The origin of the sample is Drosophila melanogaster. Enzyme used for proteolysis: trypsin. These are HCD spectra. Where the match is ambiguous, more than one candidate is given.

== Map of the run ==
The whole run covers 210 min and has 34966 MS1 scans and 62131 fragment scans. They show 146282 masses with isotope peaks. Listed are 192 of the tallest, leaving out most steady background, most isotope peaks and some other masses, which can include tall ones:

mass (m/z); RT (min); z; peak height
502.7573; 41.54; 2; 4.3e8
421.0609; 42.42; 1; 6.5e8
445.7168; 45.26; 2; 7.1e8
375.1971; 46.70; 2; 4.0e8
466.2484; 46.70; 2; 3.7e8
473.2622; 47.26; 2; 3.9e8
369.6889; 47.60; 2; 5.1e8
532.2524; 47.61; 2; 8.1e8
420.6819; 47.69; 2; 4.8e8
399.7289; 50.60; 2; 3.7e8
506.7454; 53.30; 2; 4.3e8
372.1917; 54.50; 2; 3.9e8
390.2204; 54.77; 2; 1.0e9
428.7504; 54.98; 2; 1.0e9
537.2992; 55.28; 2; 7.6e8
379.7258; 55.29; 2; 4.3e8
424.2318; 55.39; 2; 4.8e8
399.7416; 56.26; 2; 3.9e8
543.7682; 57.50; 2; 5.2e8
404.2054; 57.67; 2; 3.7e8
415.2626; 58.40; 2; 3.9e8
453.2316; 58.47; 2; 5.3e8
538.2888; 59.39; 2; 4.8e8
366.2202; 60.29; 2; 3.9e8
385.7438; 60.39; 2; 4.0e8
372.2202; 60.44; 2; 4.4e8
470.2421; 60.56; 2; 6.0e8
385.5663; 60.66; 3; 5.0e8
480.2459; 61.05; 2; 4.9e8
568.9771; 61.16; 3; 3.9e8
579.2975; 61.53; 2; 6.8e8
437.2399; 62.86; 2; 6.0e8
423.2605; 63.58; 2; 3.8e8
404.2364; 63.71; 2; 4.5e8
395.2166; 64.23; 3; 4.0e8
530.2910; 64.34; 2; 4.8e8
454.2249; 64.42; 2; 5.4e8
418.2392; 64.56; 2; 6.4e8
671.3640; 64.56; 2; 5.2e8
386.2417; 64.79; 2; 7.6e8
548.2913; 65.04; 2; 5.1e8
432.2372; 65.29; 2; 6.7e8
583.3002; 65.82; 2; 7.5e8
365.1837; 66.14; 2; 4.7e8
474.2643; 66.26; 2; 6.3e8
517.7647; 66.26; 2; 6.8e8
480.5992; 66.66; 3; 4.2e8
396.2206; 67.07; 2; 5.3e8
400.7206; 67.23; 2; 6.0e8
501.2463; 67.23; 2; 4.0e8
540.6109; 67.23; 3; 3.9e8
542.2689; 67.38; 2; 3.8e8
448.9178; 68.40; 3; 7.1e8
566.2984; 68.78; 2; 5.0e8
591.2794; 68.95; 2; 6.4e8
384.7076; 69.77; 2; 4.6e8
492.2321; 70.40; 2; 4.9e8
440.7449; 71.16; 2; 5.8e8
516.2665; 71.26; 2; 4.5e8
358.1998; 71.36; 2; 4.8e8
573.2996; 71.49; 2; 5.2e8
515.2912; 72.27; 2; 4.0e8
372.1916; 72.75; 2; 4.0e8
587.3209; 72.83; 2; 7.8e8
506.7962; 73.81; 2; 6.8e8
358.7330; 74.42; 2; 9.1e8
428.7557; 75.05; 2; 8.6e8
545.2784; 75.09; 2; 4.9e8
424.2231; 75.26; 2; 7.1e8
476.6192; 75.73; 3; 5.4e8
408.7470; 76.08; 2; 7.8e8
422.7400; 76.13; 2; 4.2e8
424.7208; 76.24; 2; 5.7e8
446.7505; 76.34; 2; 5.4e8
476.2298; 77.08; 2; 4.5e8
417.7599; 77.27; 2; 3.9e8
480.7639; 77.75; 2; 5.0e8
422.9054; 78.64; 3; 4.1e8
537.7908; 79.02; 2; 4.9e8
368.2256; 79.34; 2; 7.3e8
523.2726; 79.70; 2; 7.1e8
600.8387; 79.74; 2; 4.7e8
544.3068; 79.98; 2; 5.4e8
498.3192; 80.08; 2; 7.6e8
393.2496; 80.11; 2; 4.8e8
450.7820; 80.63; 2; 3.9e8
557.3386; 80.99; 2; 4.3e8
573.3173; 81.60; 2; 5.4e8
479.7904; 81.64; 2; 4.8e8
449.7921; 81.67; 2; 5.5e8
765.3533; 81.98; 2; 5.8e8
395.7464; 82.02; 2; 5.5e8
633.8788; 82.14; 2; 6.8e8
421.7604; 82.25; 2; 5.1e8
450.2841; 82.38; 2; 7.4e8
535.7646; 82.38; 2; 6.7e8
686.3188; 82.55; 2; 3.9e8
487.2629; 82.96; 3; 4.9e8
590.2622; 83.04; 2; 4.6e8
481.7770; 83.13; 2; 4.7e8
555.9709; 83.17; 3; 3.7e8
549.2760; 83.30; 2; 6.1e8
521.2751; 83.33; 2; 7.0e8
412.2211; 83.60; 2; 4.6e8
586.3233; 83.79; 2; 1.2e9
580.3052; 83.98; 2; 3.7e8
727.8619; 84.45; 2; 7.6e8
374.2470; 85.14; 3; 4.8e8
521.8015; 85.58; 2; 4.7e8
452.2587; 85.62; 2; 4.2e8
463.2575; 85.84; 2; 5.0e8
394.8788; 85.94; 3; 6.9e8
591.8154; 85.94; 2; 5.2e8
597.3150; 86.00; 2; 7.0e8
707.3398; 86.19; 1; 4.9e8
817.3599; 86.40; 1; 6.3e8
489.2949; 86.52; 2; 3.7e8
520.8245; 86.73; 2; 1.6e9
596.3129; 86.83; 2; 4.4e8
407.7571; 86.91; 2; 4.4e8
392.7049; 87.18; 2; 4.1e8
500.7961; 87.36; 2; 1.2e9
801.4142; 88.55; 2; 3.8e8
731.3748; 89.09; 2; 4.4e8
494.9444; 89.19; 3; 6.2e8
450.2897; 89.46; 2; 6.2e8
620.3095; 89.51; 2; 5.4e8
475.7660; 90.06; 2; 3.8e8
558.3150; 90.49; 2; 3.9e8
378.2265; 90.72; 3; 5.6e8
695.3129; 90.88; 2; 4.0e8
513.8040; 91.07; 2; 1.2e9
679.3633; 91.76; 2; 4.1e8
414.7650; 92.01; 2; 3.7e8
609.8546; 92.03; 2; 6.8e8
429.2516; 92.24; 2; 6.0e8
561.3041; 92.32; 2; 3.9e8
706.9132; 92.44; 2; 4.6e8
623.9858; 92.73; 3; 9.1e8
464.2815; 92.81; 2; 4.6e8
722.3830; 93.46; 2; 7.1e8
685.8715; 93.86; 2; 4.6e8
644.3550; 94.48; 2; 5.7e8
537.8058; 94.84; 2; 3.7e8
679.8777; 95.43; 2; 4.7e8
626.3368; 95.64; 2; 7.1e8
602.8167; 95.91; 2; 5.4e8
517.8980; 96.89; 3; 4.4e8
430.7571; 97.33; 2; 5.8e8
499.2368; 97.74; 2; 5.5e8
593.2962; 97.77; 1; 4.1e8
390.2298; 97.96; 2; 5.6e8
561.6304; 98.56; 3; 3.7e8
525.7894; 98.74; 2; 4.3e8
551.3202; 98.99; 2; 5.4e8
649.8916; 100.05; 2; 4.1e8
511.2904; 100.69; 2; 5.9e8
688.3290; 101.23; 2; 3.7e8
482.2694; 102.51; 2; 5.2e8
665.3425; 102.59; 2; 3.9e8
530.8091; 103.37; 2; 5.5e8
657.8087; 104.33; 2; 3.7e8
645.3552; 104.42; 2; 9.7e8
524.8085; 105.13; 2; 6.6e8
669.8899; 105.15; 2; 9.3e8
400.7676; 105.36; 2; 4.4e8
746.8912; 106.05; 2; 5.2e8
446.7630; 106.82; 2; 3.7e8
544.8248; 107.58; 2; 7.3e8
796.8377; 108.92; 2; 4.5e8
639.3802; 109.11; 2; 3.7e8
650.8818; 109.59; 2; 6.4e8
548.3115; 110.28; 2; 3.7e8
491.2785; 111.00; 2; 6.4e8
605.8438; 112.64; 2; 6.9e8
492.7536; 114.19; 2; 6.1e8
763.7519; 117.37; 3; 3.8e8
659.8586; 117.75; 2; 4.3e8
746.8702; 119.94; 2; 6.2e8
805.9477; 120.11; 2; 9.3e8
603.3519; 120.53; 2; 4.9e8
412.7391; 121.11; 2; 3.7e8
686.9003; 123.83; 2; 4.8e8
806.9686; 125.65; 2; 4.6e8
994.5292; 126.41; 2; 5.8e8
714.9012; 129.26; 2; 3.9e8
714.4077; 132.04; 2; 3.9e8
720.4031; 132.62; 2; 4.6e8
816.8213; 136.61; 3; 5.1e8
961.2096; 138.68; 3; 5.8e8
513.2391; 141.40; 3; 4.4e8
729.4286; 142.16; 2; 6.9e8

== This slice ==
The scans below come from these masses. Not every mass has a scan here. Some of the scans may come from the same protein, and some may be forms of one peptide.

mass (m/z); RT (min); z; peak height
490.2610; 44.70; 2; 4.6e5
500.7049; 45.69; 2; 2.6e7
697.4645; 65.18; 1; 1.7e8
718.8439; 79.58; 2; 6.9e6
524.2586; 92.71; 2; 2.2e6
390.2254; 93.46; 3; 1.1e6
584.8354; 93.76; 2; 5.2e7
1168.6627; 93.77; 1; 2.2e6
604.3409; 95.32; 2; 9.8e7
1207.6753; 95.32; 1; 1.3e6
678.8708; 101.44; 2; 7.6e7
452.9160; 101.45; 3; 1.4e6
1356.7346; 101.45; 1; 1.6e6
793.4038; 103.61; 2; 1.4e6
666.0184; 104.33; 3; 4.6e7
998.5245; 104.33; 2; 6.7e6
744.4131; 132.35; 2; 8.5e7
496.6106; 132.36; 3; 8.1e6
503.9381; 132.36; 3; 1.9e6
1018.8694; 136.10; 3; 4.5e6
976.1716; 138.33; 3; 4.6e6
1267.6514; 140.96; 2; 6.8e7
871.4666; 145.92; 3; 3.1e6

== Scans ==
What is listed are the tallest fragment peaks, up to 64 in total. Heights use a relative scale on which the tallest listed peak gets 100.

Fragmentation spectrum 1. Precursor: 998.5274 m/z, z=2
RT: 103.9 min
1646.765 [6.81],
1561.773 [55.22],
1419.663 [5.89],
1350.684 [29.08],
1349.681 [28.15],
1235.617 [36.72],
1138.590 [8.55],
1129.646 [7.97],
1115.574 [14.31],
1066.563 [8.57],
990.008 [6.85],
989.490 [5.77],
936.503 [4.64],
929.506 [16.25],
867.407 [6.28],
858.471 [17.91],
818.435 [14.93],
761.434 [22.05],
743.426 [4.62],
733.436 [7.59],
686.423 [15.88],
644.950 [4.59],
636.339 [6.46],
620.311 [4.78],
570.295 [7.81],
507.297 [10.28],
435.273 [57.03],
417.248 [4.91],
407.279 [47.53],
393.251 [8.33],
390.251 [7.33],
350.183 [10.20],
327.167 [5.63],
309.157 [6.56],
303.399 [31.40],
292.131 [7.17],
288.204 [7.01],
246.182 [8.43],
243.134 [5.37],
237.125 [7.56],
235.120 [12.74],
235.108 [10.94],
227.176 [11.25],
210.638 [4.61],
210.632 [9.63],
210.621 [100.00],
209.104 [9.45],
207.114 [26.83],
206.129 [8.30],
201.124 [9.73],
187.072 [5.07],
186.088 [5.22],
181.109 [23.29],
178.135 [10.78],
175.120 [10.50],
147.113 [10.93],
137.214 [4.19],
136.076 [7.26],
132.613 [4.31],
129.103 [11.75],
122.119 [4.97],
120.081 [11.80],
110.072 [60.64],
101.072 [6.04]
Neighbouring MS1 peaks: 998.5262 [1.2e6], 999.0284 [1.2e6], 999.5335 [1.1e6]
Ions assigned:
101.07  imm(Q)
110.07  imm(H)
120.08  imm(F)
129.10  y1-18
147.11  y1
227.18  b2
246.18  y2
309.16  int. PTQ-18
327.17  int. PTQ
393.25  y3
407.28  a4
435.27  b4
507.30  y4
636.34  y5
733.44  a7
743.43  b7-18
761.43  b7
867.41  y7
990.01  prec-17^2
1129.65  b11
1235.62  y11
1561.77  y14
Match: LLAHPTQPSLAC[+57.0215]AENFVK (near certain, 99%)
From: Alcohol dehydrogenase (Adh, P00334)

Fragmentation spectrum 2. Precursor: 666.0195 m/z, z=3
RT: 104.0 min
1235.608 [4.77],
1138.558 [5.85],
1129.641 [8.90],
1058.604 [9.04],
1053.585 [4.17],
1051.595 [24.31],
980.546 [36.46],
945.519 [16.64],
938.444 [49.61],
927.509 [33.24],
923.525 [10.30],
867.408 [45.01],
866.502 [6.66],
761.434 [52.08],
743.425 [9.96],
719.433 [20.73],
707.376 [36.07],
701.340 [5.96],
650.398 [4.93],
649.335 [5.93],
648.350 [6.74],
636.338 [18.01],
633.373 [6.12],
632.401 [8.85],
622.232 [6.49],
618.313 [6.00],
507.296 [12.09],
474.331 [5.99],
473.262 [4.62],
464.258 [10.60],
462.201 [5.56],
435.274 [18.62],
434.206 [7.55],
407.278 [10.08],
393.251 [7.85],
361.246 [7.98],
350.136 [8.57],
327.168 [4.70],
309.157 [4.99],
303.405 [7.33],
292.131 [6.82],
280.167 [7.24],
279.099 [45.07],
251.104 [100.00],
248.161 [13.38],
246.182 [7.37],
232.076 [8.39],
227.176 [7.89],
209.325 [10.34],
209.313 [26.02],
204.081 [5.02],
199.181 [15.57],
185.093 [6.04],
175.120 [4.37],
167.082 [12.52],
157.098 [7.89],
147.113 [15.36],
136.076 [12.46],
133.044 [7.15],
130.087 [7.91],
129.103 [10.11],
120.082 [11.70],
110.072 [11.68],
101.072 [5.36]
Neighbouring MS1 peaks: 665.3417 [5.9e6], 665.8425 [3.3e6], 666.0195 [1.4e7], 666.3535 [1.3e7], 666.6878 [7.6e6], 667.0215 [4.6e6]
Same neutral mass as scan 1, in a different charge state and at about the same time. The peaks in common include scan 1's b11, y1, y2, y3, y4, y5, y7 and y11.
Ions assigned:
101.07  imm(Q)
110.07  imm(H)
120.08  imm(F)
129.10  y1-18
130.09  y1-17
133.04  imm(C(cam))
147.11  y1
157.10  int. PS-28
167.08  int. PS-18
185.09  int. PS
199.18  a2
204.08  int. AC[+57.0215]-28
227.18  b2
232.08  int. AC[+57.0215]
246.18  y2
309.16  int. PTQ-18
327.17  int. PTQ
393.25  y3
407.28  a4
434.21  y7^2
435.27  b4
462.20  int. AENF
464.26  b9-18^2
473.26  b9^2
507.30  y4
618.31  y11^2
633.37  b6
636.34  y5
707.38  y6
743.43  b7-18
761.43  b7
867.41  y7
927.51  b9-18
938.44  y8
945.52  b9
1058.60  b10
1129.64  b11
1138.56  y10
1235.61  y11
Match: LLAHPTQPSLAC[+57.0215]AENFVK (near certain, 99%)
From: Alcohol dehydrogenase (Adh, P00334)
Likely interfering peptide: DYAGGFSSALITK (2+, m/z 665.34): y2 248.16, b2 279.10, b3 350.14, y3 361.25, y4 474.33, y6 632.40, y7 719.43, y8 866.50, y9 923.53, y10 980.55

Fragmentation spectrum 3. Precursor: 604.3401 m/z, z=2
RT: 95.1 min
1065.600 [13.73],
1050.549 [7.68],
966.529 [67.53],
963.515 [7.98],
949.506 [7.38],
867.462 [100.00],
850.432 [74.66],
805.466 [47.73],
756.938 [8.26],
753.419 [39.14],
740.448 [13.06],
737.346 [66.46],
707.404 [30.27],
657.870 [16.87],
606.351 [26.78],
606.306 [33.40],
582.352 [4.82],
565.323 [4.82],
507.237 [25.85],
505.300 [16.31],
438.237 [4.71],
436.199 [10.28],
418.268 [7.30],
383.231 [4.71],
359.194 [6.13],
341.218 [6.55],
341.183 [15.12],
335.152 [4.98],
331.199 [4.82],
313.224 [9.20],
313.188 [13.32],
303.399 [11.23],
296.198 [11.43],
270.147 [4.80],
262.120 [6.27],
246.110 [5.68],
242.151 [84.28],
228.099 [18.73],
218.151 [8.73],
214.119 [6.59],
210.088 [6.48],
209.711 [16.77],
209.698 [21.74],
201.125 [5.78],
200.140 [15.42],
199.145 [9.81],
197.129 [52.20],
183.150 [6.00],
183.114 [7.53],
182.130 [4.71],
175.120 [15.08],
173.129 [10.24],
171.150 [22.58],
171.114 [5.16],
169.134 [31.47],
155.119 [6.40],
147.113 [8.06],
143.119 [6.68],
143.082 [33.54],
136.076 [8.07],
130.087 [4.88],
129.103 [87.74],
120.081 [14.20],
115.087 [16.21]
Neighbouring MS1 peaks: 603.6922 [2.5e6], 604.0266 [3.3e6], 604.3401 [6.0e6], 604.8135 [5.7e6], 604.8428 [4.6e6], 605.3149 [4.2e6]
Ions assigned:
115.09  a2
120.08  imm(F)
129.10  y1-18
130.09  y1-17
143.08  b2
143.12  int. AV-28
147.11  y1
171.11  int. AV
171.15  int. VV-28
199.15  int. VV
200.14  y2-18
201.13  y2-17
214.12  int. VN
218.15  y2
242.15  b3
262.12  int. NF
313.19  int. VVN
313.22  y3-18
341.22  b4
418.27  y4
438.24  b5-17
505.30  y5
606.35  y6
753.42  y7
850.43  y8-17
867.46  y8
949.51  y9-17
966.53  y9
1065.60  y10
Match: AAVVNFTSSLAK (near certain, 99%)
From: Alcohol dehydrogenase (Adh, P00334)
Likely interfering peptide: ASSILMVATC[+57.0215]R (2+, m/z 604.81): y1 175.12, b3 246.11, y2 335.15, b4 359.19, y3 436.20, y4 507.24, y5 606.31, y6 737.35, y8 963.52, y9 1050.55

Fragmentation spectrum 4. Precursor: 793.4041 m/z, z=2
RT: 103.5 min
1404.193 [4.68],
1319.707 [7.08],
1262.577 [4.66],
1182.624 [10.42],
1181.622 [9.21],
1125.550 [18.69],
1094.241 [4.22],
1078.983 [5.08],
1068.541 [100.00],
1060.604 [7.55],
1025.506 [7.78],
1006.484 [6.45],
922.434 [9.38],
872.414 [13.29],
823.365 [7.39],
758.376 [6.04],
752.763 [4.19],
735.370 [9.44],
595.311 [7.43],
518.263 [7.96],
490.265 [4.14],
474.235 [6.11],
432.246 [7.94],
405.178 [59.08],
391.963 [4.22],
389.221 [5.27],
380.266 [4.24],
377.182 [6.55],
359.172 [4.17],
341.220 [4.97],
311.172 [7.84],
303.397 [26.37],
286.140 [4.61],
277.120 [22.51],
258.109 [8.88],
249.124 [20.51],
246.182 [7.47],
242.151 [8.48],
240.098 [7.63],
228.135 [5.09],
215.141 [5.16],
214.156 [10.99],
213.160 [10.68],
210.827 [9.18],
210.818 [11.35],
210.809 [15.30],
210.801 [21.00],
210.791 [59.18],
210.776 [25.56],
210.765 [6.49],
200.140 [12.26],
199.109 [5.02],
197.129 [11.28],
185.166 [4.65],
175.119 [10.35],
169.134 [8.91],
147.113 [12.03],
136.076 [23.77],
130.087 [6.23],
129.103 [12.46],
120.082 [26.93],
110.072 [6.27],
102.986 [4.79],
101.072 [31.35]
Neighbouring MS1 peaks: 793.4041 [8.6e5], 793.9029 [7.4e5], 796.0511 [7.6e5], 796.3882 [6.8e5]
Ions assigned:
101.07  imm(Q)
120.08  imm(F)
129.10  y1-18
130.09  y1-17
136.08  imm(Y)
147.11  y1
169.13  int. PV-28
197.13  int. PV
214.16  int. QL-28
240.10  int. EQ-18
242.15  int. QL
246.18  y2
249.12  a2
258.11  int. EQ
277.12  b2
286.14  int. GEV
311.17  int. PVN
377.18  a3
405.18  b3
432.25  y4
474.24  int. PVNY
490.27  a4
518.26  b4
595.31  y5
758.38  y6
872.41  y7
1068.54  y9
1181.62  y10
1182.62  y10 isotope
Match: FEQLPVNYYGEVK (near certain, 99%)
From: Protein mesh (mesh, Q0KHY3)

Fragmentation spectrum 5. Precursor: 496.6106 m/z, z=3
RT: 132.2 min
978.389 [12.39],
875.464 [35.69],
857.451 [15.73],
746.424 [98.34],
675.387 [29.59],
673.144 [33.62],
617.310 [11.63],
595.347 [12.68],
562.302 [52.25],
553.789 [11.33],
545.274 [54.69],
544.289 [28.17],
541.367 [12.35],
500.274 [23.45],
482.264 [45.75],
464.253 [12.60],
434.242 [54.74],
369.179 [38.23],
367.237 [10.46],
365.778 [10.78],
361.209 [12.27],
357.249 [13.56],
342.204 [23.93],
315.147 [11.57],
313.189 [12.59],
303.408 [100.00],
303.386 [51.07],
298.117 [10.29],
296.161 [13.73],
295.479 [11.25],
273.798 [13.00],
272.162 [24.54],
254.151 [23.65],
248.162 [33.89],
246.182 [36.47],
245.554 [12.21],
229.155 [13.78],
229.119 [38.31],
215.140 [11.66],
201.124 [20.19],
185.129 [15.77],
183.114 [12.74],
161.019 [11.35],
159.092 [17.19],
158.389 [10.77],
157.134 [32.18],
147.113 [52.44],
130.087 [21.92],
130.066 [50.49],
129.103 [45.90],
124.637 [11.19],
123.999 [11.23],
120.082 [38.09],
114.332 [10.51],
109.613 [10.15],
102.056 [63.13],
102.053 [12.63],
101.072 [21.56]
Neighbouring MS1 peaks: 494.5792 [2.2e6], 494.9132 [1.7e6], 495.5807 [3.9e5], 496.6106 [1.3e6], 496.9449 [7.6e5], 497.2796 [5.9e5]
Ions assigned:
101.07  imm(Q)
102.06  imm(E)
129.10  y1-18
130.09  y1-17
147.11  y1
157.13  int. AI-28
159.09  imm(W)
185.13  int. AI
201.12  a2
215.14  int. TL
229.12  b2
248.16  y2
254.15  int. LGT-18
272.16  int. LGT
313.19  int. AIQ
315.15  int. QW
342.20  b3
434.24  y3
482.26  b5-18
500.27  b5
544.29  y4-18
545.27  y4-17
562.30  y4
595.35  b6-18
675.39  y5
746.42  y6
857.45  y7-18
875.46  y7
Match: LDLGTLEAIQWTK (near certain, 99%)
From: Alcohol dehydrogenase (Adh, P00334)

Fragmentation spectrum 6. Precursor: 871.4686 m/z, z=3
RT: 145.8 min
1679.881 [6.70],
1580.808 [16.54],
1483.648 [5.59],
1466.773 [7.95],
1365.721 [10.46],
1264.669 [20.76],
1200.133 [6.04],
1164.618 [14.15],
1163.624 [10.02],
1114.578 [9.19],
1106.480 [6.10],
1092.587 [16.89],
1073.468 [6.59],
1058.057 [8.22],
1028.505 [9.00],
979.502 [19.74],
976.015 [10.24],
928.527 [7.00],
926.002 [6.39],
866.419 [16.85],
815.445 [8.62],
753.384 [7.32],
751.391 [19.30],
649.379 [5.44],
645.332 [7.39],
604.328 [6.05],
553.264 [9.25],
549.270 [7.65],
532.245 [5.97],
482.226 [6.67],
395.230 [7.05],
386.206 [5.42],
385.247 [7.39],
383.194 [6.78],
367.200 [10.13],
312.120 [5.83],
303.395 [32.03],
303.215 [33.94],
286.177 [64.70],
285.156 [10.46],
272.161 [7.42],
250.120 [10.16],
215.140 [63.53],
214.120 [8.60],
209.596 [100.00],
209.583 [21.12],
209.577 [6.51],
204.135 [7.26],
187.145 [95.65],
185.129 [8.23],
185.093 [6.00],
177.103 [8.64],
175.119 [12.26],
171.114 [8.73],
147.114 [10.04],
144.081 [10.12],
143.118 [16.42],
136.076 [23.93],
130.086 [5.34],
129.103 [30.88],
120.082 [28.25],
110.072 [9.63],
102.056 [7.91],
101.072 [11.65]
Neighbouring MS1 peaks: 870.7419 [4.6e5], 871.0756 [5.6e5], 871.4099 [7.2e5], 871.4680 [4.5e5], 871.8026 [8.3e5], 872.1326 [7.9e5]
Ions assigned:
120.08  imm(F)
136.08  imm(Y)
143.12  int. AV-28
171.11  int. AV
175.12  y1
185.13  int. IA
187.15  a2
214.12  int. VN
215.14  b2
272.16  int. TGL
285.16  int. AVN
286.18  b3
303.22  y2
385.25  b4
604.33  y4
645.33  b6-17
751.39  y5
866.42  y6
976.02  y17^2
979.50  y7
1092.59  y8
1114.58  y19^2
1163.62  y9
1164.62  y9 isotope
1264.67  y10
1365.72  y11
1466.77  y12
1580.81  y13
1679.88  y14
Match: TIAVNYTGLVNTTTAILDFWDKR (near certain, 99%)
From: Alcohol dehydrogenase (Adh, P00334)

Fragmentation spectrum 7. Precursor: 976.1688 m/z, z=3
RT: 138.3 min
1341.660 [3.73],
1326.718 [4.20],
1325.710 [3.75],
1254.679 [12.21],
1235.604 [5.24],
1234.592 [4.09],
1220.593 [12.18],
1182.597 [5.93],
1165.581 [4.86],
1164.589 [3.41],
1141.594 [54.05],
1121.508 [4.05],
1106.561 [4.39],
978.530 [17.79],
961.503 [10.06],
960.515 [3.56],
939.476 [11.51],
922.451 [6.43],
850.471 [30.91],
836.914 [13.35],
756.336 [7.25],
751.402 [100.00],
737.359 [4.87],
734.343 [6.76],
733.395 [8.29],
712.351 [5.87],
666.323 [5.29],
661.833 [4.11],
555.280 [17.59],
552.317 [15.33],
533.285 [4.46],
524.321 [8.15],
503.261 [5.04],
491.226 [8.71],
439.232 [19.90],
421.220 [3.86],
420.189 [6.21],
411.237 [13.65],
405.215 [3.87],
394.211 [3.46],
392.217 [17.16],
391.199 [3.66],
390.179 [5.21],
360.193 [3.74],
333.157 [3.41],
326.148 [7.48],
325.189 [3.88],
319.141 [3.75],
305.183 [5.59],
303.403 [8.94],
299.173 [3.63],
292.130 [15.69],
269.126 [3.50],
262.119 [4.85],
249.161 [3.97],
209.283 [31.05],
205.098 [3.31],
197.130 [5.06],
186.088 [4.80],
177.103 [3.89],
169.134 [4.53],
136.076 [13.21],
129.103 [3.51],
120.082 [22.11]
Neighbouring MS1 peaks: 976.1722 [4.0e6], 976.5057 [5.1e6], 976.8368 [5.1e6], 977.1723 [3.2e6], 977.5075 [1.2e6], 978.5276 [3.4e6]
Ions assigned:
120.08  imm(F)
129.10  y1-18
136.08  imm(Y)
169.13  int. VP-28
177.10  int. GF-28
186.09  int. NA
197.13  int. VP
205.10  int. GF
262.12  int. FN
269.13  b4
292.13  int. YQ
299.17  int. NAI
305.18  y3
319.14  int. GFN
325.19  int. QVP
326.15  b5
333.16  int. FNA
360.19  int. PVY
390.18  int. GFNA
391.20  int. YQV
392.22  y4
405.22  int. IYQ
411.24  a6
420.19  int. TGFN
421.22  b6-18
439.23  b6
524.32  a7
552.32  b7
555.28  y5
712.35  b8
733.40  y7-18
751.40  y7
850.47  y8
922.45  b10-17
939.48  b10
960.52  y9-18
961.50  y9-17
978.53  y9
1141.59  y10
1164.59  b13-18
1165.58  b13-17
1182.60  b13
1254.68  y11
1325.71  y12
1326.72  y12 isotope
Match: GGPGGIIC[+57.0215]NIGSVTGFNAIYQVPVYSGTK (near certain, 99%)
From: Alcohol dehydrogenase (Adh, P00334)

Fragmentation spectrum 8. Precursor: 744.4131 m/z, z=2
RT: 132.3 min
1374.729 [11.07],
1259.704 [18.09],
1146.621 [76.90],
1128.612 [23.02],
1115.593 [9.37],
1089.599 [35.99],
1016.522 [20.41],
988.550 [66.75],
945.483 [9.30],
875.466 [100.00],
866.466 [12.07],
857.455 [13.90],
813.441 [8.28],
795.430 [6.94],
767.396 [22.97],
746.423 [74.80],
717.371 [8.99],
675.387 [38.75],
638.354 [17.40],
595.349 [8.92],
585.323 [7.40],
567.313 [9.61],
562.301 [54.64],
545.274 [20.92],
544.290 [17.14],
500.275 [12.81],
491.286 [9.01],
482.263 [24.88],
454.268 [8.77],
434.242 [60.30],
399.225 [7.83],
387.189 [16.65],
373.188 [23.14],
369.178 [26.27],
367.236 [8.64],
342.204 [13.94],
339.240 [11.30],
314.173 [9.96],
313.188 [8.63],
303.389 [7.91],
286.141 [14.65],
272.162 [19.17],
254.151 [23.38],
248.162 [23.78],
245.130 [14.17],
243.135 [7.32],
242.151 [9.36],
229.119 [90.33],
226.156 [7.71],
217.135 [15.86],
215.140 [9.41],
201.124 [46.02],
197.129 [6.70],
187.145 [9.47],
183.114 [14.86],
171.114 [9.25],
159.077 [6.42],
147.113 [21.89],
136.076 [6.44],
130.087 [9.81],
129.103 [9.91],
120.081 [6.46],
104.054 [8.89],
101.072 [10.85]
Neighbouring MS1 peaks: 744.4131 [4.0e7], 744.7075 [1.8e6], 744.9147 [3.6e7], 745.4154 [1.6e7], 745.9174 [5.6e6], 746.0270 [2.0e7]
Same neutral mass as scan 5, at another charge and at about the same time. Recurring here: that scan's b5, y1, y2, y3, y4, y5, y6 and y7.
Ions assigned:
101.07  imm(Q)
129.10  y1-18
130.09  y1-17
147.11  y1
159.08  int. GT
171.11  int. LG
187.15  int. TL-28
197.13  int. TL-18
201.12  a2
215.14  int. TL
229.12  b2
242.15  int. IQ
243.14  int. LE
248.16  y2
254.15  int. LGT-18
272.16  int. LGT
286.14  int. DLG
313.19  int. AIQ
314.17  int. LEA
342.20  b3
387.19  int. DLGT
399.23  b4
434.24  y3
482.26  b5-18
500.28  b5
544.29  y4-18
545.27  y4-17
562.30  y4
595.35  b6-18
675.39  y5
746.42  y6
795.43  b8-18
813.44  b8
857.46  y7-18
875.47  y7
988.55  y8
1089.60  y9
1128.61  y10-18
1146.62  y10
1259.70  y11
1374.73  y12
Match: LDLGTLEAIQWTK (near certain, 99%)
From: Alcohol dehydrogenase (Adh, P00334)

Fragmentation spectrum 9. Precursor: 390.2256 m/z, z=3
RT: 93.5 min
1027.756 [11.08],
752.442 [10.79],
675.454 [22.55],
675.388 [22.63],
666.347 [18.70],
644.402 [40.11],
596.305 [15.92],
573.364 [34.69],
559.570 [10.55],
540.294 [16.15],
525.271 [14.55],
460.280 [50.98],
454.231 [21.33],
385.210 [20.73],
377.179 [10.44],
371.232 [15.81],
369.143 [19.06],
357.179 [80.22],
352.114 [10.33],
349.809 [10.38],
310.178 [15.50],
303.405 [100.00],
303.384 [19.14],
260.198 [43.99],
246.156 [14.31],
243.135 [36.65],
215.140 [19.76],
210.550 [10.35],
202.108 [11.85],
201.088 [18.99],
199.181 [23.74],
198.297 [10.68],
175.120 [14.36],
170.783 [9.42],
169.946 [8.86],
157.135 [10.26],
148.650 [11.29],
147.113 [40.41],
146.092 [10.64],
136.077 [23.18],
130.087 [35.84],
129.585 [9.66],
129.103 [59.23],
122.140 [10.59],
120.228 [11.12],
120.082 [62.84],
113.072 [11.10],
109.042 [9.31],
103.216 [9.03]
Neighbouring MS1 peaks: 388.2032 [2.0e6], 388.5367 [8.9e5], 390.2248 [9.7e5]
Ions assigned:
129.10  y1-18
130.09  y1-17
147.11  y1
215.14  a2
243.14  b2
260.20  y2
357.18  b3
371.23  y3-18
385.21  int. AIAE
454.23  b4
460.28  y4
525.27  b5
573.36  y5
596.31  b6
644.40  y6
Match: IENPAAIAELK (near certain, 99%)
From: Alcohol dehydrogenase (Adh, P00334)

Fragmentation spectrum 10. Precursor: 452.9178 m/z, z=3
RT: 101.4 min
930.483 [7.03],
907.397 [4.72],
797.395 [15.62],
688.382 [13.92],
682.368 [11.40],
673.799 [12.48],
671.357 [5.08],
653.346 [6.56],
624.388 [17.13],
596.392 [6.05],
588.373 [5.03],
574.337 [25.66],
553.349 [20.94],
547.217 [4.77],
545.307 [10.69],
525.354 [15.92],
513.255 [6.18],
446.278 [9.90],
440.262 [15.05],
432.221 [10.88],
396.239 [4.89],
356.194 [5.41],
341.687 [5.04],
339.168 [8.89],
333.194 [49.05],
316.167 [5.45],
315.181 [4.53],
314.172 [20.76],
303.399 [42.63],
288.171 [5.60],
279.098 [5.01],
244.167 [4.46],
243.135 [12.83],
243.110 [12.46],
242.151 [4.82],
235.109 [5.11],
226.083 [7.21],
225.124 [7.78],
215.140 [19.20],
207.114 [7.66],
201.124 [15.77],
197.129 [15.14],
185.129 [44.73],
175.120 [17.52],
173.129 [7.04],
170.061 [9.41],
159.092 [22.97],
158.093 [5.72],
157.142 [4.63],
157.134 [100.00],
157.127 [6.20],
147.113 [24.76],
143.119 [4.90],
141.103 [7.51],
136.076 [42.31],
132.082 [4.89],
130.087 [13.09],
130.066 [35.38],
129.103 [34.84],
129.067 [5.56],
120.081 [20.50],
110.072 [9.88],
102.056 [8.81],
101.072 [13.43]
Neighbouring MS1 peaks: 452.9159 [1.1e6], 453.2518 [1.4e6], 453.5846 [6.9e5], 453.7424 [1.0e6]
Ions assigned:
101.07  imm(Q)
102.06  imm(E)
129.10  y1-18
130.09  y1-17
147.11  y1
157.13  a2
159.09  imm(W)
185.13  b2
242.15  int. GAI
243.11  int. NGA
314.17  b3
315.18  y2-18
316.17  y2-17
333.19  y2
356.19  int. LNQ
446.28  y3
574.34  y5
671.36  y6-17
688.38  y6
930.48  y8
Match: AIELNQNGAIWK (near certain, 99%)
From: Alcohol dehydrogenase (Adh, P00334)

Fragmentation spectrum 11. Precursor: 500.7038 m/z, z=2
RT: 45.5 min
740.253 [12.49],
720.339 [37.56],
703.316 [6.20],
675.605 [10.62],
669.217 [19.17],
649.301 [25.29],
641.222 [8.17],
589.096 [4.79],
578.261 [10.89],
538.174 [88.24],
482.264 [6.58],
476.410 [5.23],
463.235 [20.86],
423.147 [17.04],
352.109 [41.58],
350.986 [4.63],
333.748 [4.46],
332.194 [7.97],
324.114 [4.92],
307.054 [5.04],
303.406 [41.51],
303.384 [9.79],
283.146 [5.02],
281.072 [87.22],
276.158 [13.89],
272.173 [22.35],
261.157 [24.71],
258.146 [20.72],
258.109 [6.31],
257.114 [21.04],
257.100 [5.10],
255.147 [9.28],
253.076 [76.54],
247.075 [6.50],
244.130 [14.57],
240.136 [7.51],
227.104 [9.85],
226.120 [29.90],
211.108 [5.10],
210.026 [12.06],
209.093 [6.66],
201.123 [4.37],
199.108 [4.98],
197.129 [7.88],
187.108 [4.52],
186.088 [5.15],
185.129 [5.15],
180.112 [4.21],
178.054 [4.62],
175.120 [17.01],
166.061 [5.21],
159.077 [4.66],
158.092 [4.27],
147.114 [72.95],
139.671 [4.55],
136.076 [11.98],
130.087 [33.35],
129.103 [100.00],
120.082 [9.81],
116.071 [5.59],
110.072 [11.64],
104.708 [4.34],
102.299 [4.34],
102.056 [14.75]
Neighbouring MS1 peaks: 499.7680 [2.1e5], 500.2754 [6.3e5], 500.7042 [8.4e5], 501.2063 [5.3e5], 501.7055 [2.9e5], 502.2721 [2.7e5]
Ions assigned: none made
Match: not identified

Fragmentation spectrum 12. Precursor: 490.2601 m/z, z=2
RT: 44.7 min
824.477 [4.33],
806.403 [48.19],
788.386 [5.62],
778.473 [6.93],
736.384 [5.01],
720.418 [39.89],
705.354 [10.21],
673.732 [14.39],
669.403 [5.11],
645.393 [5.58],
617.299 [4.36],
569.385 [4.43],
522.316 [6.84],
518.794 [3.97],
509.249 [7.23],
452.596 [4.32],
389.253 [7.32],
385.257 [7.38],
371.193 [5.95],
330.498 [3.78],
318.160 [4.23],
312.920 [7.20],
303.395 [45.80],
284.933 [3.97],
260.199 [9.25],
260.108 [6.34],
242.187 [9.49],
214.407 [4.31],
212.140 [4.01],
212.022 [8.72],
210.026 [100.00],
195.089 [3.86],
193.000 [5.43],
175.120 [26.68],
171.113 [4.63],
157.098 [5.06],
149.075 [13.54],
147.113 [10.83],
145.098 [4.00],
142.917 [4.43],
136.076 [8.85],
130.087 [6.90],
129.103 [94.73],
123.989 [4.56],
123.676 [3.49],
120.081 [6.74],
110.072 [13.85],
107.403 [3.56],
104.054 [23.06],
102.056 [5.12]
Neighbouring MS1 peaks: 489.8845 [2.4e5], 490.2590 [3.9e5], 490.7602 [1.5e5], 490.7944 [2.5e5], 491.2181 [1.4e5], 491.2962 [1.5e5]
Ions assigned: none made
Match: no peptide assigned

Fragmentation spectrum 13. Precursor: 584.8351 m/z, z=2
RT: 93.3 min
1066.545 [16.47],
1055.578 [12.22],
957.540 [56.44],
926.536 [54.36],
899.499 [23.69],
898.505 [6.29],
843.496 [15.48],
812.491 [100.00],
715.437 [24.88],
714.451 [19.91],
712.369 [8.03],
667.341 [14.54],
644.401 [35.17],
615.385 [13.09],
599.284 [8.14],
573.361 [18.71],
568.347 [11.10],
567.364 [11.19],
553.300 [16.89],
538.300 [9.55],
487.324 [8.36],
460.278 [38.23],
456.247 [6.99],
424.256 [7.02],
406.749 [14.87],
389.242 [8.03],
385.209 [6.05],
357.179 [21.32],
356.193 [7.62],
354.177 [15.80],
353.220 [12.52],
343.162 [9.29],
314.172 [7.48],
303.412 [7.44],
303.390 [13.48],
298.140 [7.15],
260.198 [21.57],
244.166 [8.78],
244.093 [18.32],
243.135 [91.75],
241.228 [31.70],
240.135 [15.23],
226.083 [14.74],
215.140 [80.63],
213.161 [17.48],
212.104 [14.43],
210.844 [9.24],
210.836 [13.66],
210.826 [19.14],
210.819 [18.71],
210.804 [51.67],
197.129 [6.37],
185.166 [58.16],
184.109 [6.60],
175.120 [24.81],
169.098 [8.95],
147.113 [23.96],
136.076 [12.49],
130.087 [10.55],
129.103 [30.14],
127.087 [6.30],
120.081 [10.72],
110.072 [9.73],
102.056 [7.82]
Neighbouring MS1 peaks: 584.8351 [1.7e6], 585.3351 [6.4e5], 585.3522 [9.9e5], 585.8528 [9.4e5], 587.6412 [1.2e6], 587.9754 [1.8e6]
The same neutral mass as scan 9, in a different charge state and at about the same time. Recurring here: that scan's b2, b3, y1, y2, y4, y5 and y6.
Ions assigned:
102.06  imm(E)
129.10  y1-18
130.09  y1-17
147.11  y1
169.10  int. PA
184.11  int. NP-28
212.10  int. NP
215.14  a2
226.08  int. EN-18
240.14  int. PAA
243.14  b2
244.09  int. EN
260.20  y2
314.17  int. IAE
353.22  int. PAAI
354.18  int. NPAA
357.18  b3
385.21  int. AIAE
389.24  y3
406.75  y8^2
424.26  int. PAAIA
460.28  y4
553.30  int. PAAIAE
573.36  y5
644.40  y6
715.44  y7
812.49  y8
926.54  y9
1055.58  y10
Match: IENPAAIAELK (near certain, 99%)
From: Alcohol dehydrogenase (Adh, P00334)

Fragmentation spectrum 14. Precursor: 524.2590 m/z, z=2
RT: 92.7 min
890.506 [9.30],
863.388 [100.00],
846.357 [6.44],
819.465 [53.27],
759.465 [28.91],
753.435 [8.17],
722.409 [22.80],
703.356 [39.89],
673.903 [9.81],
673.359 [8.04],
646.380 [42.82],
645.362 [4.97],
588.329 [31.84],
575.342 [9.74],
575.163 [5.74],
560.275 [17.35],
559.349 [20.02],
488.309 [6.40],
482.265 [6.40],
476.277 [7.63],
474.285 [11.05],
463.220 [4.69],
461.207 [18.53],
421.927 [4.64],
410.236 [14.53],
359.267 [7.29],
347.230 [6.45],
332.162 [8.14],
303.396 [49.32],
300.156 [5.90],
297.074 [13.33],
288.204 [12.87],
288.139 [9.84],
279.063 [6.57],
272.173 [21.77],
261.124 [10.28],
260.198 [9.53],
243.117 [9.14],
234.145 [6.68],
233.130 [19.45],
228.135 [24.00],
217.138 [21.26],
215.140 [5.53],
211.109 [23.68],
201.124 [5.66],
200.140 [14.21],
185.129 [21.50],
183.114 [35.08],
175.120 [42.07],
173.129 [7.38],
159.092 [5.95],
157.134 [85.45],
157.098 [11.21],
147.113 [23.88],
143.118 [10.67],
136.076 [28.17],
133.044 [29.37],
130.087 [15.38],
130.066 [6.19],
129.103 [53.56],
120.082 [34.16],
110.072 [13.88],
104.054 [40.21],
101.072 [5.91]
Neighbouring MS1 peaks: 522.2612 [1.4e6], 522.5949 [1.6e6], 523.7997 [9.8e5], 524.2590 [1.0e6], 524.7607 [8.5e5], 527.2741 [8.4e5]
Ions assigned:
133.04  imm(C(cam))
157.13  a2
159.09  imm(W)
175.12  y1
185.13  b2
288.20  y2
474.29  y3
588.33  y4
703.36  y5
846.36  y6-17
863.39  y6
Match: ALC[+57.0215]DNWIR (near certain, 99%)
From: Protein mesh (mesh, Q0KHY3)

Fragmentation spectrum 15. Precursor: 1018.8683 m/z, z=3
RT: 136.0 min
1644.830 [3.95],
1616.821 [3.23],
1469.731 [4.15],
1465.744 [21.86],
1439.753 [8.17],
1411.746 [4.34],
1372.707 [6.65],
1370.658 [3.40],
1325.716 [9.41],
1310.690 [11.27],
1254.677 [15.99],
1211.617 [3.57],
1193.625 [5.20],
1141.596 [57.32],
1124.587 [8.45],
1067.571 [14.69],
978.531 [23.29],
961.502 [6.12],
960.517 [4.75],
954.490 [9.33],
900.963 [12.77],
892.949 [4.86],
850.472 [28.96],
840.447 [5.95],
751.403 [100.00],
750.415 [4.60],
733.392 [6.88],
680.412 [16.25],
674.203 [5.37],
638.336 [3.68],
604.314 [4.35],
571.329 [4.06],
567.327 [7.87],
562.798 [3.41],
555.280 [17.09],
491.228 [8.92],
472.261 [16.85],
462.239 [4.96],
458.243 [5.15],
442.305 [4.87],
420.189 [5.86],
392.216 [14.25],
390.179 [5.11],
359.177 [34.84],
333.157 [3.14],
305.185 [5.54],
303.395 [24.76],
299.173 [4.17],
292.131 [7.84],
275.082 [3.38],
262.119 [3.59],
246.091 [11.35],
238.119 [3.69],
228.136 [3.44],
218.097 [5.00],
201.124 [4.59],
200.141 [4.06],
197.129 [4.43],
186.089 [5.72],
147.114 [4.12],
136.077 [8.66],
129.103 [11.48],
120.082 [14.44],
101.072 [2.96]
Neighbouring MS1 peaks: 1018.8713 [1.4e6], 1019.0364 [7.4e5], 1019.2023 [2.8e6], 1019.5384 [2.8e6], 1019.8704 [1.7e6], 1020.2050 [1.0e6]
Against scan 7, the neutral mass is about 128.10 Da heavier. The peaks in common include that scan's y4, y5, y7, y8, y9, y10, y11 and y12. Shifted by that mass: that scan's b6 to 567.33 (b7 here), b7 to 680.41 (b8 here), b8 to 840.45 (b9 here), b10 to 1067.57 (b11 here), b13 to 1310.69 (b14 here).
Ions assigned:
101.07  imm(Q)
120.08  imm(F)
129.10  y1-18
136.08  imm(Y)
147.11  y1
186.09  int. NA
197.13  int. VP
200.14  int. NI-28
201.12  int. VT
228.14  int. NI
262.12  int. FN
275.08  int. C[+57.0215]N
292.13  int. YQ
299.17  int. NAI
305.19  y3
333.16  int. FNA
390.18  int. GFNA
392.22  y4
420.19  int. TGFN
462.24  int. NAIY
555.28  y5
562.80  b12^2
567.33  b7
680.41  b8
733.39  y7-18
751.40  y7
840.45  b9
850.47  y8
900.96  b19^2
954.49  b10
960.52  y9-18
961.50  y9-17
978.53  y9
1067.57  b11
1124.59  b12
1141.60  y10
1193.63  b13-18
1211.62  b13
1254.68  y11
1310.69  b14
1325.72  y12
1411.75  b15
1439.75  y13
Match: KGGPGGIIC[+57.0215]NIGSVTGFNAIYQVPVYSGTK (near certain, 99%)
From: Alcohol dehydrogenase (Adh, P00334)

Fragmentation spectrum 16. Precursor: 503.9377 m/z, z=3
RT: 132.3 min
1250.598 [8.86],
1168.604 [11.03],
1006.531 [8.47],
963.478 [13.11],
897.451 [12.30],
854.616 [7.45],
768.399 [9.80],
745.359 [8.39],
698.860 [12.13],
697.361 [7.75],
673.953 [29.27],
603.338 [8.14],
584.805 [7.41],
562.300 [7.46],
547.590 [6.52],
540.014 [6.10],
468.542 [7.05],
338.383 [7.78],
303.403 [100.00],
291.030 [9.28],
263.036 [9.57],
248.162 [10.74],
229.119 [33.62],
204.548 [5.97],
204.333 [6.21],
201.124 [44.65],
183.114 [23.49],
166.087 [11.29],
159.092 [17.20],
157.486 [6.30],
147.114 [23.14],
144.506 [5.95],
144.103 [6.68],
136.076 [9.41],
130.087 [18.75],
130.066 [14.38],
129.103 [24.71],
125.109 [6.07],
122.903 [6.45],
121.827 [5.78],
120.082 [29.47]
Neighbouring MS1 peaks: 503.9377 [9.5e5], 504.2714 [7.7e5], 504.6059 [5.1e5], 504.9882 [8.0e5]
Ions assigned: none made
Match: unassigned

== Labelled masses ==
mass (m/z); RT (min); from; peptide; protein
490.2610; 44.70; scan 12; unknown; -
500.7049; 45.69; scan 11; unknown; -
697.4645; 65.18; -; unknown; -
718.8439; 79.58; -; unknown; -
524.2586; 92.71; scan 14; ALC[+57.0215]DNWIR; mesh
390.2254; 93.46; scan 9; IENPAAIAELK; Adh
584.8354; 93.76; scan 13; IENPAAIAELK; Adh
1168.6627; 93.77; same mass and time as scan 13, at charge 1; IENPAAIAELK; Adh
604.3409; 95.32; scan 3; AAVVNFTSSLAK; Adh
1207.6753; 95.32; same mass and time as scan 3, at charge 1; AAVVNFTSSLAK; Adh
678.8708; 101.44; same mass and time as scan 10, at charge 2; AIELNQNGAIWK; Adh
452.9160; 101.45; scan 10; AIELNQNGAIWK; Adh
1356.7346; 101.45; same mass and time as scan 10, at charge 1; AIELNQNGAIWK; Adh
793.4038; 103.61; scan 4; FEQLPVNYYGEVK; mesh
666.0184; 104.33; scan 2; LLAHPTQPSLAC[+57.0215]AENFVK; Adh
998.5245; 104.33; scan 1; LLAHPTQPSLAC[+57.0215]AENFVK; Adh
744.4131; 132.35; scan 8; LDLGTLEAIQWTK; Adh
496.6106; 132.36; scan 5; LDLGTLEAIQWTK; Adh
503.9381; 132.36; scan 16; unknown; -
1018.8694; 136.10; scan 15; KGGPGGIIC[+57.0215]NIGSVTGFNAIYQVPVYSGTK; Adh
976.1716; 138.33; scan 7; GGPGGIIC[+57.0215]NIGSVTGFNAIYQVPVYSGTK; Adh
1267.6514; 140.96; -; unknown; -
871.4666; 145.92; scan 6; TIAVNYTGLVNTTTAILDFWDKR; Adh

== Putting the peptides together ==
- Scans 1, 2, 3, 5, 6, 7, 8, 9, 10, 13 and 15: 8 peptides of Alcohol dehydrogenase (Adh, P00334). These scans cover residues 41-51, 105-169 and 208-250 of its 256 residues.
- Scans 4 and 14: 2 peptides of Protein mesh (mesh, Q0KHY3). These scans cover residues 662-669 and 864-876 of its 1454 residues.